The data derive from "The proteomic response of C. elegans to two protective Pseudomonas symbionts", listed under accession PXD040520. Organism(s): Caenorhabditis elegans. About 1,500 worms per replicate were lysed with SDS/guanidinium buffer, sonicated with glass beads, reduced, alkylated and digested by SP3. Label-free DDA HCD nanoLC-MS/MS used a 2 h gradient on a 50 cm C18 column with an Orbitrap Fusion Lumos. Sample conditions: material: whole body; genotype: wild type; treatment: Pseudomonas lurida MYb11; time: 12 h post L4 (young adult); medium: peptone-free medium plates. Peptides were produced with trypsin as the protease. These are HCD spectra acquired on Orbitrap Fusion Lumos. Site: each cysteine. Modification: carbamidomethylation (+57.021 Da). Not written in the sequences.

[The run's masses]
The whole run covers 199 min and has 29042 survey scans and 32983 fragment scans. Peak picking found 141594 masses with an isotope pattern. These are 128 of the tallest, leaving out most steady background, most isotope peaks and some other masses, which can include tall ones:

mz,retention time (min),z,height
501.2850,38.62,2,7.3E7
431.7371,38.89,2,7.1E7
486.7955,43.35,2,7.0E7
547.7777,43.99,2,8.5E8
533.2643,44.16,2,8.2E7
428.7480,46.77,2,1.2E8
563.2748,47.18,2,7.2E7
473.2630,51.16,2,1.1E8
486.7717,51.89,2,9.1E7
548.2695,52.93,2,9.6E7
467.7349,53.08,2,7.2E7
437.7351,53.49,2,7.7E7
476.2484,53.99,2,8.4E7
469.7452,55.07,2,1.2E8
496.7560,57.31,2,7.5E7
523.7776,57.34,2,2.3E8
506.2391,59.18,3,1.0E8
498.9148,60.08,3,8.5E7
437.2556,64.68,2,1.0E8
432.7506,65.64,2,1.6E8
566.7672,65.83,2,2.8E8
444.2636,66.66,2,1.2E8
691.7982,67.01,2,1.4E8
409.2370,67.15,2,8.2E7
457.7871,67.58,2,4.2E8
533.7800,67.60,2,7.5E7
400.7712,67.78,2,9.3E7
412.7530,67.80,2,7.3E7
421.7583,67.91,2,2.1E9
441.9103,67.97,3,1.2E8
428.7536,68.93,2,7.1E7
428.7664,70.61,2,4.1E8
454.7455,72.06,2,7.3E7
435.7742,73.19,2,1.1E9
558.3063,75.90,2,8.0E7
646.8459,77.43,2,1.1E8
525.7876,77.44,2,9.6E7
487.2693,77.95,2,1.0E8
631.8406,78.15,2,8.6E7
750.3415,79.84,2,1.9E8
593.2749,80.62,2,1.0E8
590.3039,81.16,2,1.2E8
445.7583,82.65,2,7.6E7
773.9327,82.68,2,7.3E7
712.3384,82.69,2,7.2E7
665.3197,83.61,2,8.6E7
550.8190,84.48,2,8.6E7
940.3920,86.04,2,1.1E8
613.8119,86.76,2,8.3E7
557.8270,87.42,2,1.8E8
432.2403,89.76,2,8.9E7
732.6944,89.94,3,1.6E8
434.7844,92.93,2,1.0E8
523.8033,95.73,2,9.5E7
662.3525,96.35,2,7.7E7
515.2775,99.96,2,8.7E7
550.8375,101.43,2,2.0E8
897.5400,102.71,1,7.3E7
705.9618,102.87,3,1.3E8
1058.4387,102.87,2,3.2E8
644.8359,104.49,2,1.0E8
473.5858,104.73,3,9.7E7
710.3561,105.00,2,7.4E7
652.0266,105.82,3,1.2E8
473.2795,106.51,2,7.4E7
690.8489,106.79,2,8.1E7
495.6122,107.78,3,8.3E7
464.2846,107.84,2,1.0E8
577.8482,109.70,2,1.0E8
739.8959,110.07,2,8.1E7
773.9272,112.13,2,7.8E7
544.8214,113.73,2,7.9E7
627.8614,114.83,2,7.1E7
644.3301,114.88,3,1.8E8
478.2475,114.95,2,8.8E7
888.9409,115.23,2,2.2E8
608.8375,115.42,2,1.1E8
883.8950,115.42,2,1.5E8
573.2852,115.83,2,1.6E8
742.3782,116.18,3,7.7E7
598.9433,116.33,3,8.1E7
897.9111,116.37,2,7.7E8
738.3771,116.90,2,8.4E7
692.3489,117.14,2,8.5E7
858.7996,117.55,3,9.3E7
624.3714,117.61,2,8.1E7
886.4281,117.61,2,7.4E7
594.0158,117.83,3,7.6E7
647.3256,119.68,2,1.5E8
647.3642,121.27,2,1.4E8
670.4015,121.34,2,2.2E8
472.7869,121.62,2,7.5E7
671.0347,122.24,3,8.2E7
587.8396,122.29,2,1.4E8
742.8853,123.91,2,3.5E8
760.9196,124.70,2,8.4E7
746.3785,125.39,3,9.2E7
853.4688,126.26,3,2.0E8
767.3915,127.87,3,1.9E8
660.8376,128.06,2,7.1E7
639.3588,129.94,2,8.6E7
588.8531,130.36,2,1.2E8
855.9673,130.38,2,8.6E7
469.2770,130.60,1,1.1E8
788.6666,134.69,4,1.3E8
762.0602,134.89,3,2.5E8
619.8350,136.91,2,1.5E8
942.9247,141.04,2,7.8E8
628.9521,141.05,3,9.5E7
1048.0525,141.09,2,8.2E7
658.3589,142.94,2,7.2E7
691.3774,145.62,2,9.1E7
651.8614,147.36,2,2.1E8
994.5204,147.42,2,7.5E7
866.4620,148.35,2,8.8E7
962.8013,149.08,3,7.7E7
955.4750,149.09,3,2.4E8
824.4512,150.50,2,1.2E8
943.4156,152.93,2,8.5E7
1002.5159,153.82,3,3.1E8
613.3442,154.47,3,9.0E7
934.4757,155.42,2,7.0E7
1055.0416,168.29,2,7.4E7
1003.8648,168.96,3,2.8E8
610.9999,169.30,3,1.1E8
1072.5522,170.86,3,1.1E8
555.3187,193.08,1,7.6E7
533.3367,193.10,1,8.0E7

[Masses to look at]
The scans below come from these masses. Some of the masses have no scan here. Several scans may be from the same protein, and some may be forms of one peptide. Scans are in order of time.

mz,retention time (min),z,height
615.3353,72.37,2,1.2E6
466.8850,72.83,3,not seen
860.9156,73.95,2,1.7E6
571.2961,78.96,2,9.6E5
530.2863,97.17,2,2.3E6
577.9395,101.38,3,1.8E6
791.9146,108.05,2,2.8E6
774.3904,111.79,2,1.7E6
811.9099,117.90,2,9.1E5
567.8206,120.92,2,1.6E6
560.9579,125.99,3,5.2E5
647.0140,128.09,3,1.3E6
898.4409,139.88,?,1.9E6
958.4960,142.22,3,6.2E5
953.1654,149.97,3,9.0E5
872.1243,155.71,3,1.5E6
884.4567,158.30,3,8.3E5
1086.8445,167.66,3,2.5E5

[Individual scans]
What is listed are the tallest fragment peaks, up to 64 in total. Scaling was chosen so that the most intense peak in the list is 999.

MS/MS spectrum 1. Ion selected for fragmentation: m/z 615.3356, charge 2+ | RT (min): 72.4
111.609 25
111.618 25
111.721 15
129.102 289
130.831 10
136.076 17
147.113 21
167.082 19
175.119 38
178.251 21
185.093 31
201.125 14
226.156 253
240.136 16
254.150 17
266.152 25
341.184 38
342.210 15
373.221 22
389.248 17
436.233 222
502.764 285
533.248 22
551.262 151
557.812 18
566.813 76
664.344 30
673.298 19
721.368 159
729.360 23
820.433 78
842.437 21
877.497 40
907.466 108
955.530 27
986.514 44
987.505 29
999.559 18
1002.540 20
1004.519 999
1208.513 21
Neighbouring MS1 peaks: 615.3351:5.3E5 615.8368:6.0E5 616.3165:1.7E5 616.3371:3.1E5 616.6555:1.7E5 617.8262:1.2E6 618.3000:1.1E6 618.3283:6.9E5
Peak annotations: none made
Assignment: unknown

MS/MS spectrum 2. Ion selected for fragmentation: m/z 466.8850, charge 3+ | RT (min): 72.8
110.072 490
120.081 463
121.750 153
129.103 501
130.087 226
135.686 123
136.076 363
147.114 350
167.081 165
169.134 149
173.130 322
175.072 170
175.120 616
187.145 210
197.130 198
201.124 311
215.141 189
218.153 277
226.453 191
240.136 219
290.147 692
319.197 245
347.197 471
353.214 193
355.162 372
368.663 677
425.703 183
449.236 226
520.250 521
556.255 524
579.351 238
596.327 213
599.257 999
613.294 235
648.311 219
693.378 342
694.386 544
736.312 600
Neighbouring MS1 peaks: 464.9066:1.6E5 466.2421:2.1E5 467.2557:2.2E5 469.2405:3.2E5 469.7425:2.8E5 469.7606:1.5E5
Peak annotations: {"175.12": "y1 +R", "290.15": "y2 +D", "599.26": "y5 +GHD", "736.31": "y6 +H", "368.66": "y6 2+", "556.26": "y9 2+ +FDI", "175.07": "b2 +SS", "110.07": "immonium H", "120.08": "immonium F"}
Assignment: SSLFDIHGHDDR 99%
Source protein: Ribosome biogenesis protein WDR12 homolog (wdr-12, P91343)

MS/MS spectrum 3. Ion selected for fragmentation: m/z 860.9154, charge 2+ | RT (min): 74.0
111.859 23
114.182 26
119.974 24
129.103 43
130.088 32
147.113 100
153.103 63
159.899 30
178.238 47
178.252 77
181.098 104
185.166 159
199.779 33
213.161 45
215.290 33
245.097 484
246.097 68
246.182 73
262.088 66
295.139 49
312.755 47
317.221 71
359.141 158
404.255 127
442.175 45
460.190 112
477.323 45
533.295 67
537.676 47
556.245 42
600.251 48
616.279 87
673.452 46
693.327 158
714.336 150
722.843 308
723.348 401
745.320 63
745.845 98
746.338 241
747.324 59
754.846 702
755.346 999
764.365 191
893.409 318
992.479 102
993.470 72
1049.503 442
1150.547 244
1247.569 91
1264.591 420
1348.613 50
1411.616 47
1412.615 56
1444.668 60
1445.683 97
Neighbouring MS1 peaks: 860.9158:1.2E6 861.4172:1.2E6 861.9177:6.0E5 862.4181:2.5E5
Peak annotations: {"147.11": "y1 +K", "246.18": "y2 +V", "317.22": "y3 +A", "404.26": "y4 +S", "533.30": "y5 +E", "693.33": "y6 +C", "764.37": "y7 +A", "893.41": "y8 +E", "992.48": "y9 +V", "1049.50": "y10 +G", "1150.55": "y11 +T", "1264.59": "y12 +N", "1411.62": "y13 +M(+15.99)", "754.85": "y14 2+ +P", "213.16": "b2 +VL", "129.10": "y1-H2O", "130.09": "y1-NH3", "1247.57": "y12-NH3", "722.84": "y14-CH4SO 2+", "745.85": "y14-H2O 2+", "746.34": "y14-NH3 2+", "185.17": "a2", "245.10": "internal PM(+15.99)", "262.09": "internal M(+15.99)N", "359.14": "internal PM(+15.99)N", "460.19": "internal PM(+15.99)NT", "616.28": "internal PM(+15.99)NTGV", "723.35": "y14-CH4SO 2+ iso1", "755.35": "y14 2+ iso1", "1412.62": "y13 iso1"}
Assignment: VLPM(+15.99)NTGVEACESAVK 99%
Source protein: Probable ornithine aminotransferase, mitochondrial (oatr-1, Q18040)

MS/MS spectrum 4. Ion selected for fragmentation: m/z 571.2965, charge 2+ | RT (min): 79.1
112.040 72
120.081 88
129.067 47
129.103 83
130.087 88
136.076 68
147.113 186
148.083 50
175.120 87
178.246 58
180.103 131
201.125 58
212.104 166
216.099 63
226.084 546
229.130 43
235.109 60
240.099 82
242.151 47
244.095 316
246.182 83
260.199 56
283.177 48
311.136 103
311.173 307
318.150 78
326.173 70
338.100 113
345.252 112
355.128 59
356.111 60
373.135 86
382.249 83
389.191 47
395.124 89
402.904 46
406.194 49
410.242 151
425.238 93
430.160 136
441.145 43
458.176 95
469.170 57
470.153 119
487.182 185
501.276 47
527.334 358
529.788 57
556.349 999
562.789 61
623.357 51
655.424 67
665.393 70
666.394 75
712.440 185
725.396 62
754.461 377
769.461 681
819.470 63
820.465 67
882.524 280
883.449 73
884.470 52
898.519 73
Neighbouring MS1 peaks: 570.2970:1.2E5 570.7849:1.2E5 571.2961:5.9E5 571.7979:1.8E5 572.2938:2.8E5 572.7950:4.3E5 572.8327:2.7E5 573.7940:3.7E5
Peak annotations: {"147.11": "y1 +K", "246.18": "y2 +V", "345.25": "y3 +V", "556.35": "y5 +PN", "655.42": "y6 +V", "712.44": "y7 +G", "769.46": "y8 +G", "244.10": "b2 +(+42.01)-SN", "373.14": "b3 +E", "430.16": "b4 +G", "487.18": "b5 +G", "129.10": "y1-H2O", "130.09": "y1-NH3", "226.08": "b2-H2O", "355.13": "b3-H2O", "356.11": "b3-NH3", "469.17": "b5-H2O", "470.15": "b5-NH3", "216.10": "a2", "562.79": "prec-NH3 2+", "212.10": "internal PN", "311.17": "internal VPN", "410.24": "internal VPNV"}
Assignment: (+42.01)-SNEGGVPNVVK 99%
Source protein: Mitochondrial 2-oxoglutarate/malate carrier protein (misc-1, P90992)

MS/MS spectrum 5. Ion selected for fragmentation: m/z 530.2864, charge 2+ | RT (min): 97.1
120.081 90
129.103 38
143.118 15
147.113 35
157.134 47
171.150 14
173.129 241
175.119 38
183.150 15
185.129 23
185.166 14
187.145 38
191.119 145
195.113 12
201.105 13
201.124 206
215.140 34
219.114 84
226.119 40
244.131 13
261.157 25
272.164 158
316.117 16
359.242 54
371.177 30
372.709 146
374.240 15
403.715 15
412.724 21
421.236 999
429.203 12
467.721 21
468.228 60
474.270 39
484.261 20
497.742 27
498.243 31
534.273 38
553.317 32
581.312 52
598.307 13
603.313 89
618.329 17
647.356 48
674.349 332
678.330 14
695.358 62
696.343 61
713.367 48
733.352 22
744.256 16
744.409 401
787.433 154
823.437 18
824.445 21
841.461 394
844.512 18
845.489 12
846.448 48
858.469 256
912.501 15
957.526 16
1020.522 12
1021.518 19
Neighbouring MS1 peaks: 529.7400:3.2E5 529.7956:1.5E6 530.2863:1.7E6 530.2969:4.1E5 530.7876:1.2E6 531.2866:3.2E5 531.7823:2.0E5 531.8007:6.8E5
Peak annotations: {"147.11": "y1 +K", "261.16": "y2 +N", "374.24": "y3 +I", "534.27": "y4 +C", "647.36": "y5 +L", "744.41": "y6 +P", "372.71": "y6 2+", "841.46": "y7 +P", "421.24": "y7 2+", "912.50": "y8 +A", "219.11": "b2 +FA", "129.10": "y1-H2O", "244.13": "y2-NH3", "824.45": "y7-NH3", "412.72": "y7-NH3 2+", "201.11": "b2-H2O", "191.12": "a2", "195.11": "internal PP", "371.18": "internal PLC", "468.23": "internal PPLC", "484.26": "internal PLCI", "581.31": "internal PPLCI", "598.31": "internal PLCIN", "695.36": "internal PPLCIN", "120.08": "immonium F"}
Assignment: FAPPLCINK 99%
Source protein: Probable ornithine aminotransferase, mitochondrial (oatr-1, Q18040)

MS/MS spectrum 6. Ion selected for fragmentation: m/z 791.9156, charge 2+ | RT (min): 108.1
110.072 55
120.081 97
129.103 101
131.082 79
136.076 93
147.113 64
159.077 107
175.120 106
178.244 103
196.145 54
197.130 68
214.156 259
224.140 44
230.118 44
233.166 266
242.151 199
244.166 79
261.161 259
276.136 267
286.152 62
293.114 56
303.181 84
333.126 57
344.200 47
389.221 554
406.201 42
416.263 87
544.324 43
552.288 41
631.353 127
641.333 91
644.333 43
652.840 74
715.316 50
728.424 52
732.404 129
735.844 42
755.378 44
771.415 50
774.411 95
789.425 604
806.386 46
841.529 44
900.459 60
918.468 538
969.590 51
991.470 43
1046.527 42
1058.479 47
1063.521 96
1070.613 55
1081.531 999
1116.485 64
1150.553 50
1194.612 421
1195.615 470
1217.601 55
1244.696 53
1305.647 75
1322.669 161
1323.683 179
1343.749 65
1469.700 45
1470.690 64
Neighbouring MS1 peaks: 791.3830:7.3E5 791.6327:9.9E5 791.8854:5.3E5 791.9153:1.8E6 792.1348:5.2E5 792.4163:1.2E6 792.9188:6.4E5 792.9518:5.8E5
Peak annotations: {"175.12": "y1 +R", "303.18": "y2 +Q", "416.26": "y3 +I", "544.32": "y4 +Q", "631.35": "y5 +S", "732.40": "y6 +T", "789.43": "y7 +G", "918.47": "y8 +E", "1081.53": "y9 +Y", "1194.61": "y10 +I", "1322.67": "y11 +Q", "261.16": "b2 +IF", "389.22": "b3 +Q", "286.15": "y2-NH3", "771.42": "y7-H2O", "900.46": "y8-H2O", "1063.52": "y9-H2O", "1305.65": "y11-NH3", "652.84": "y11-H2O 2+", "1150.55": "b10-NH3", "233.17": "a2", "131.08": "internal GT-CO", "159.08": "internal GT", "214.16": "internal QI-CO", "242.15": "internal QI", "276.14": "internal FQ", "293.11": "internal YE", "406.20": "internal IYE", "552.29": "internal FQIY", "120.08": "immonium F", "136.08": "immonium Y", "1195.62": "y10 iso1", "1323.68": "y11 iso1"}
Assignment: IFQIYEGTSQIQR 99%
Source protein: Medium-chain specific acyl-CoA dehydrogenase, mitochondrial (acdh-7, Q22781)

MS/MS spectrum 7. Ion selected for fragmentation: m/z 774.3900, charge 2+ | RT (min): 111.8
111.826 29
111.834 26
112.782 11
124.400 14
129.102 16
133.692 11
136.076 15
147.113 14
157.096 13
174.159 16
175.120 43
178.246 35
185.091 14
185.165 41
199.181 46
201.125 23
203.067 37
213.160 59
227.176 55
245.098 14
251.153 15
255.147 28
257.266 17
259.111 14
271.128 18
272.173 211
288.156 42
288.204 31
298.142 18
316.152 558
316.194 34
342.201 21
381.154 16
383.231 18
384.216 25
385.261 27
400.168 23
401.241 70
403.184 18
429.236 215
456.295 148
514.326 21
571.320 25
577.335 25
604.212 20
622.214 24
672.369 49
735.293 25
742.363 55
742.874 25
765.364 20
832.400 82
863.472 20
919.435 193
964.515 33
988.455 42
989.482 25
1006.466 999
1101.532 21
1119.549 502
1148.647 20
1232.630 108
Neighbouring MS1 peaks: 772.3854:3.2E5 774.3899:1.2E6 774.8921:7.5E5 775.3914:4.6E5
Peak annotations: {"175.12": "y1 +R", "272.17": "y2 +P", "385.26": "y3 +I", "456.30": "y4 +A", "571.32": "y5 +D", "672.37": "y6 +T", "832.40": "y7 +C", "919.44": "y8 +S", "1006.47": "y9 +S", "1119.55": "y10 +I", "1232.63": "y11 +L", "203.07": "b2 +SD", "316.15": "b3 +L", "429.24": "b4 +L", "255.15": "y2-NH3", "988.46": "y9-H2O", "1101.53": "y10-H2O", "298.14": "b3-H2O", "288.16": "a3", "401.24": "a4", "199.18": "internal LL-CO", "201.13": "internal IS", "227.18": "internal LL", "342.20": "internal DLL"}
Assignment: SDLLISSCTDAIPR 99%
Source protein: Ribosome biogenesis protein WDR12 homolog (wdr-12, P91343)

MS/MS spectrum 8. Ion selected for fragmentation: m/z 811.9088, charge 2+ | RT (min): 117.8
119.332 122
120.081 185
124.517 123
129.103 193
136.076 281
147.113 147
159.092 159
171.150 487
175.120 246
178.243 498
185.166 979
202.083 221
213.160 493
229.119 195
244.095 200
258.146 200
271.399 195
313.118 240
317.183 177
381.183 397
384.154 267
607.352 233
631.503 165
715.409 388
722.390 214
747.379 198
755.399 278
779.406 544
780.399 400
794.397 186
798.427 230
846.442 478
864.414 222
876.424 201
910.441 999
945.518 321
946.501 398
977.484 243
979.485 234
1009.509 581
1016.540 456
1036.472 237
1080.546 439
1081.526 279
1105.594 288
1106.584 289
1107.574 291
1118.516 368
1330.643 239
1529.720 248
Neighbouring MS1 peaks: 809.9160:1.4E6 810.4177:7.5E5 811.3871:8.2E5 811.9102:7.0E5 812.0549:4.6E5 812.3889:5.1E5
Peak annotations: {"147.11": "y1 +K", "381.18": "y3 +M(+15.99)S", "607.35": "y5 +LL", "779.41": "y7 +GD", "910.44": "y8 +M", "1009.51": "y9 +V", "1080.55": "y10 +A", "213.16": "b2 +LV", "129.10": "y1-H2O", "317.18": "y3-CH4SO", "846.44": "y8-CH4SO", "185.17": "a2", "258.15": "internal SAV"}
Assignment: LVENSAVMGDLLM(+15.99)SK 99%
Source protein: Probable ornithine aminotransferase, mitochondrial (oatr-1, Q18040)

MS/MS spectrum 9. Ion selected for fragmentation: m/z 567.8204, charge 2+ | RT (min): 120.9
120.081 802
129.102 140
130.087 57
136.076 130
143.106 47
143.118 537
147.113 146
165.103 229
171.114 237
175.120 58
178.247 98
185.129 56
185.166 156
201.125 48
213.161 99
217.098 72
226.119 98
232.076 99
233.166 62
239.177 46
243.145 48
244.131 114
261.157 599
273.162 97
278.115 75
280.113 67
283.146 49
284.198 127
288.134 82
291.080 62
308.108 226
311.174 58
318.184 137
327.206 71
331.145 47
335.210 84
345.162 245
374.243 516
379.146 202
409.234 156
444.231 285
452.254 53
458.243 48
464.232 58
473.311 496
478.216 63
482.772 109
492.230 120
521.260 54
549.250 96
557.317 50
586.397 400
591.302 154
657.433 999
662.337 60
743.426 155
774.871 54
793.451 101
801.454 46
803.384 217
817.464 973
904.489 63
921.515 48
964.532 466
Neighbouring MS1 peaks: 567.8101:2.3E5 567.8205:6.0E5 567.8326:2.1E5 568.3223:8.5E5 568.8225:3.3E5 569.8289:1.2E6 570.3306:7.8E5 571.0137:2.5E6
Peak annotations: {"147.11": "y1 +K", "261.16": "y2 +N", "374.24": "y3 +I", "473.31": "y4 +V", "586.40": "y5 +I", "657.43": "y6 +A", "817.46": "y7 +C", "409.23": "y7 2+", "964.53": "y8 +F", "482.77": "y8 2+", "171.11": "b2 +GL", "318.18": "b3 +F", "478.22": "b4 +C", "549.25": "b5 +A", "662.34": "b6 +I", "129.10": "y1-H2O", "130.09": "y1-NH3", "243.15": "y2-H2O", "244.13": "y2-NH3", "143.12": "a2", "521.26": "a5", "185.13": "internal AI", "185.17": "internal IV-CO", "213.16": "internal IV", "232.08": "internal CA", "280.11": "internal FC-CO", "284.20": "internal AIV", "308.11": "internal FC", "327.21": "internal VIN", "345.16": "internal CAI", "379.15": "internal FCA", "444.23": "internal CAIV", "492.23": "internal LFCA", "120.08": "immonium F"}
Assignment: GLFCAIVINK 99%
Source protein: Probable ornithine aminotransferase, mitochondrial (oatr-1, Q18040)

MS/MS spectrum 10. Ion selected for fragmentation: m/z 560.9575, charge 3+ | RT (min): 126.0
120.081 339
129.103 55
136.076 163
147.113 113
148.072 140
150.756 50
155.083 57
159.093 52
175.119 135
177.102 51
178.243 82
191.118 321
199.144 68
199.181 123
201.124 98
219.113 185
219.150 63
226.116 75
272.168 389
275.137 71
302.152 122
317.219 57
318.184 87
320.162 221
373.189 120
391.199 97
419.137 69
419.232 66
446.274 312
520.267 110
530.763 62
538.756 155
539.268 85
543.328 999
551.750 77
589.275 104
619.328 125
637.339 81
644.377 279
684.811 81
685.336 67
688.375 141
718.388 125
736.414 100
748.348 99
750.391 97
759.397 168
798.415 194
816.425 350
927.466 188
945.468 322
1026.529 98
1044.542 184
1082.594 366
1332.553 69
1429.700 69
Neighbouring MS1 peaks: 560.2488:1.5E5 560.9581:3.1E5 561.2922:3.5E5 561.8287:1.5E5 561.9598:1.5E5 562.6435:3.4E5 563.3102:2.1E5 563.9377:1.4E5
Peak annotations: {"175.12": "y1 +R", "446.27": "y4 +GLT", "543.33": "y5 +P", "272.17": "y5 2+", "644.38": "y6 +T", "759.40": "y7 +D", "816.43": "y8 +G", "945.47": "y9 +E", "1044.54": "y10 +V", "219.11": "b2 +AF", "320.16": "b3 +T", "391.20": "b4 +A", "637.34": "b6 +FV", "736.41": "b7 +V", "798.42": "y8-H2O", "927.47": "y9-H2O", "1026.53": "y10-H2O", "302.15": "b3-H2O", "373.19": "b4-H2O", "619.33": "b6-H2O", "718.39": "b7-H2O", "191.12": "a2", "155.08": "internal PG", "199.14": "internal VV", "318.18": "internal AFV", "419.23": "internal TAFV", "120.08": "immonium F"}
Assignment: AFTAFVVEGDTPGLTR 99%
Source protein: Medium-chain specific acyl-CoA dehydrogenase, mitochondrial (acdh-7, Q22781)

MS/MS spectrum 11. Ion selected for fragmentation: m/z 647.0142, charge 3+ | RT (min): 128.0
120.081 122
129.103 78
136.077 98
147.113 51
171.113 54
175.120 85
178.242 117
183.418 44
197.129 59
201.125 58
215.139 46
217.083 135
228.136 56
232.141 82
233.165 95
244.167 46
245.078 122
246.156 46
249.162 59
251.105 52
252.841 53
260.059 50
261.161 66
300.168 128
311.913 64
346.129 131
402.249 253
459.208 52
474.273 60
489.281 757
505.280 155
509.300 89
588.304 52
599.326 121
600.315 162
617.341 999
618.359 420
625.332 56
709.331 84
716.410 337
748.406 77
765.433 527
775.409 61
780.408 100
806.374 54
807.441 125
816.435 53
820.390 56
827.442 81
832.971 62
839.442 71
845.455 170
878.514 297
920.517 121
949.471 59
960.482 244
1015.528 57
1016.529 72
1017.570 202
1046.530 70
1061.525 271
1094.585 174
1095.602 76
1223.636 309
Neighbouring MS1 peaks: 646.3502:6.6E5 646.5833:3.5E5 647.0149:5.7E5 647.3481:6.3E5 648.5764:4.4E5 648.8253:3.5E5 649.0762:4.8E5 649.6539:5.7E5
Peak annotations: {"175.12": "y1 +R", "232.14": "y2 +G", "402.25": "y4 +GL", "489.28": "y5 +S", "617.34": "y6 +Q", "716.41": "y7 +V", "845.46": "y8 +E", "960.48": "y9 +D", "1061.53": "y10 +T", "505.28": "b4", "618.36": "b5 +L", "765.43": "b6 +F", "878.51": "b7 +I", "1094.59": "b9 +TD", "1223.64": "b10 +E", "599.33": "y6-H2O", "600.32": "y6-NH3", "300.17": "y6-H2O 2+", "827.44": "y8-H2O", "748.41": "b6-NH3", "171.11": "internal GL", "197.13": "internal IT-H2O", "215.14": "internal IT", "217.08": "internal TD", "228.14": "internal VQ", "233.17": "internal LF-CO", "245.08": "internal DE", "261.16": "internal LF", "346.13": "internal TDE", "459.21": "internal ITDE", "474.27": "internal NVLF", "120.08": "immonium F", "136.08": "immonium Y"}
Assignment: KYNVLFITDEVQSGLGR 99%
Source protein: Probable ornithine aminotransferase, mitochondrial (oatr-1, Q18040)

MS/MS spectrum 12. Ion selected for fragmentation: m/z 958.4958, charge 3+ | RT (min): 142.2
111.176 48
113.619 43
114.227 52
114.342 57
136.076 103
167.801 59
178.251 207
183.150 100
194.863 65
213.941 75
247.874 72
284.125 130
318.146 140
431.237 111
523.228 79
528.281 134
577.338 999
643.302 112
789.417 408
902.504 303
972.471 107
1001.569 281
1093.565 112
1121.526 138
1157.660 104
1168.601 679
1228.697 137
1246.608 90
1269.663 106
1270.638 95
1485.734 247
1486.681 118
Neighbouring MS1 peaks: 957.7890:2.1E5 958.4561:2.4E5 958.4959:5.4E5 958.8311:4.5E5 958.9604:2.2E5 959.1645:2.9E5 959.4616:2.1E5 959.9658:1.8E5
Peak annotations: {"577.34": "y5", "789.42": "y7 +PD", "902.50": "y8 +L", "1001.57": "y9 +V", "1157.66": "y11 +GV", "1228.70": "y12 +A", "528.28": "b5", "1121.53": "b10", "318.15": "internal PGY", "523.23": "internal FM(+15.99)VE", "136.08": "immonium Y"}
Assignment: DKNVAAFM(+15.99)VEPIQGEAGVVLPDPGYLK 90%
Source protein: Probable ornithine aminotransferase, mitochondrial (oatr-1, Q18040)

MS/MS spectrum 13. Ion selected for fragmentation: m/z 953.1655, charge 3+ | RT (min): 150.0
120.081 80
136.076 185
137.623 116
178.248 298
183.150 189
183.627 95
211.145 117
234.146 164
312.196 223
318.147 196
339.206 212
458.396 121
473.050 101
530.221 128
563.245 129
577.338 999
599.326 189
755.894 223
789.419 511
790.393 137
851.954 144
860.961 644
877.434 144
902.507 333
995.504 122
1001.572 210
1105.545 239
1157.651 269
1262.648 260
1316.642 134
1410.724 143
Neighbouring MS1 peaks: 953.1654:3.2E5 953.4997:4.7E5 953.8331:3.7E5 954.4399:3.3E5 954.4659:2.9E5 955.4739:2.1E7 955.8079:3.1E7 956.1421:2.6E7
Compared with scan 12, the neutral mass is about 15.99 Da lighter. Shared peaks include scan 12's y5, y7, y8, y9 and y11. Shifted by that mass: that scan's b10 to 1105.55.
Peak annotations: {"577.34": "y5", "789.42": "y7 +PD", "902.51": "y8 +L", "1001.57": "y9 +V", "1157.65": "y11 +GV", "599.33": "b6", "877.43": "b8 +FM", "1105.55": "b10 +VE", "183.15": "internal PI-CO", "211.15": "internal PI", "318.15": "internal PGY", "339.21": "internal PIQ", "120.08": "immonium F", "136.08": "immonium Y"}
Assignment: DKNVAAFMVEPIQGEAGVVLPDPGYLK 90%
Source protein: Probable ornithine aminotransferase, mitochondrial (oatr-1, Q18040)

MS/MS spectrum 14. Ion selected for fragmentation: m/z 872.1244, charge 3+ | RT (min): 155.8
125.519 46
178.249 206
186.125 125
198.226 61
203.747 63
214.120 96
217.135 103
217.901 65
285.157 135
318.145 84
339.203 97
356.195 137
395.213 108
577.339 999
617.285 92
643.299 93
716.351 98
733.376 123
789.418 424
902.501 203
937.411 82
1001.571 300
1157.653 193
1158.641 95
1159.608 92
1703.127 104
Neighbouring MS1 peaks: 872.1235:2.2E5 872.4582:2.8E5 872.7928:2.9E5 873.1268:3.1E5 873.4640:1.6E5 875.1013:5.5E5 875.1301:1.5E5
Relative to scan 13, the neutral mass is about 243.12 Da lighter. Recurring here: scan 13's y5, y7, y8, y9 and y11. Moved by the same mass: scan 13's b6 to 356.20 (b4 here).
Peak annotations: {"577.34": "y5", "789.42": "y7 +PD", "395.21": "y7 2+", "902.50": "y8 +L", "1001.57": "y9 +V", "1157.65": "y11 +GV", "214.12": "b2 +NV", "285.16": "b3 +A", "356.20": "b4 +A", "733.38": "b7 +FMV", "617.29": "b6-NH3", "716.35": "b7-NH3", "186.13": "a2", "318.15": "internal PGY", "339.20": "internal PIQ"}
Assignment: NVAAFMVEPIQGEAGVVLPDPGYLK 90%
Source protein: Probable ornithine aminotransferase, mitochondrial (oatr-1, Q18040)

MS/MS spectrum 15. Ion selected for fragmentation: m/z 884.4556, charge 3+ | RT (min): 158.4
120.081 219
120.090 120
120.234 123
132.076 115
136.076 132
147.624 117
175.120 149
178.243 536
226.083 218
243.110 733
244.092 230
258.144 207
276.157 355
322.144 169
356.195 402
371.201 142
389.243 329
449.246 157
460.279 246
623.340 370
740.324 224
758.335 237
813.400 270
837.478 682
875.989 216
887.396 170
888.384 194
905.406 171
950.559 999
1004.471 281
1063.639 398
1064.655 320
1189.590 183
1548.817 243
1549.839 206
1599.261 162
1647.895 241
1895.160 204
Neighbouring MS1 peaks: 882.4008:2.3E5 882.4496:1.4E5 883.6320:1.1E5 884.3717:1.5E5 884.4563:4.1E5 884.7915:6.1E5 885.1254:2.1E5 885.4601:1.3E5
Peak annotations: {"276.16": "y2 +EK", "389.24": "y3 +I", "460.28": "y4 +A", "623.34": "y5 +Y", "837.48": "y7 +TL", "950.56": "y8 +L", "1063.64": "y9 +L", "1548.82": "y14", "1647.90": "y15 +V", "243.11": "b2 +NQ", "356.20": "b3 +L", "758.34": "b7", "905.41": "b8 +F", "1004.47": "b9 +V", "258.14": "y2-H2O", "226.08": "b2-NH3", "740.32": "b7-H2O", "887.40": "b8-H2O", "888.38": "b8-NH3", "244.09": "internal EN", "120.08": "immonium F", "136.08": "immonium Y"}
Assignment: NQLDGTEFVVGGENQLLTLYAIEK 99%
Source protein: Ribosome biogenesis protein WDR12 homolog (wdr-12, P91343)

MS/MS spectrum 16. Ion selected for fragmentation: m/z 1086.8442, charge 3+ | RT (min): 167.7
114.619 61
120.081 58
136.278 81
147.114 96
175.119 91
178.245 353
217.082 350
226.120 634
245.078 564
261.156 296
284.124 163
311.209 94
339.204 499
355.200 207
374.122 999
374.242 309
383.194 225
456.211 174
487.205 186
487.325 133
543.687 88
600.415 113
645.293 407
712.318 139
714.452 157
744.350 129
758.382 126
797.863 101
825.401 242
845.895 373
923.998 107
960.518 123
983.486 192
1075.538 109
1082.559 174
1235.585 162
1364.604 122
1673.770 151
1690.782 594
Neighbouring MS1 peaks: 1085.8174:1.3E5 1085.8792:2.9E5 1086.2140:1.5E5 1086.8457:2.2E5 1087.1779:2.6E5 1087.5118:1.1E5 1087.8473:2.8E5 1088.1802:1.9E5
Peak annotations: {"147.11": "y1 +K", "261.16": "y2 +N", "374.24": "y3 +L", "487.33": "y4 +L", "600.42": "y5 +L", "714.45": "y6 +N", "960.52": "y8 +DM", "1075.54": "y9 +D", "1235.59": "y10 +C", "1690.78": "y15", "845.90": "y15 2+", "245.08": "b2 +DE", "374.12": "b3 +E", "487.21": "b4 +I", "712.32": "b6 +PQ", "825.40": "b7 +I", "1673.77": "y15-NH3", "217.08": "a2", "226.12": "internal PQ", "284.12": "internal PDA", "339.20": "internal IPQ", "355.20": "internal VPTG", "383.19": "internal PDAV", "456.21": "internal PTGAE", "645.29": "internal PDAVFD", "120.08": "immonium F"}
Assignment: DEEIPQIPDAVFDVPTGAECDDMNLLLNK 99%
Source protein: Ribosome biogenesis protein WDR12 homolog (wdr-12, P91343)

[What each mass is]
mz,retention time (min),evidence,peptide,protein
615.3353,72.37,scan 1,unassigned,-
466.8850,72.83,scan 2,SSLFDIHGHDDR,wdr-12
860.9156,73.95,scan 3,VLPM(+15.99)NTGVEACESAVK,oatr-1
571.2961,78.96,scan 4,(+42.01)-SNEGGVPNVVK,misc-1
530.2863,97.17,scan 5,FAPPLCINK,oatr-1
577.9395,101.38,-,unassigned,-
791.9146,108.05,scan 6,IFQIYEGTSQIQR,acdh-7
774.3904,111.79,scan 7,SDLLISSCTDAIPR,wdr-12
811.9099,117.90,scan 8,LVENSAVMGDLLM(+15.99)SK,oatr-1
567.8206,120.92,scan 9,GLFCAIVINK,oatr-1
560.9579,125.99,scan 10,AFTAFVVEGDTPGLTR,acdh-7
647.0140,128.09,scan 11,KYNVLFITDEVQSGLGR,oatr-1
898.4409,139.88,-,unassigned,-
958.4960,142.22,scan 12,DKNVAAFM(+15.99)VEPIQGEAGVVLPDPGYLK,oatr-1
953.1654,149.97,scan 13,DKNVAAFMVEPIQGEAGVVLPDPGYLK,oatr-1
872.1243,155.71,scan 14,NVAAFMVEPIQGEAGVVLPDPGYLK,oatr-1
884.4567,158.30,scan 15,NQLDGTEFVVGGENQLLTLYAIEK,wdr-12
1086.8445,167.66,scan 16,DEEIPQIPDAVFDVPTGAECDDMNLLLNK,wdr-12

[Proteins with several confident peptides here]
- Scans 2, 7, 15 and 16: 4 peptides of Ribosome biogenesis protein WDR12 homolog (wdr-12, P91343). These scans cover residues 29-57, 175-198, 333-346 and 402-413 of its 439 residues.
- Scans 3, 5, 8, 9, 11, 12, 13 and 14: 7 peptides of Probable ornithine aminotransferase, mitochondrial (oatr-1, Q18040). These scans cover residues 117-132, 202-228, 236-252, 326-340, 356-365 and 393-401 of its 422 residues.
- Scans 6 and 10: 2 peptides of Medium-chain specific acyl-CoA dehydrogenase, mitochondrial (acdh-7, Q22781). These scans cover residues 205-220 and 383-395 of its 412 residues.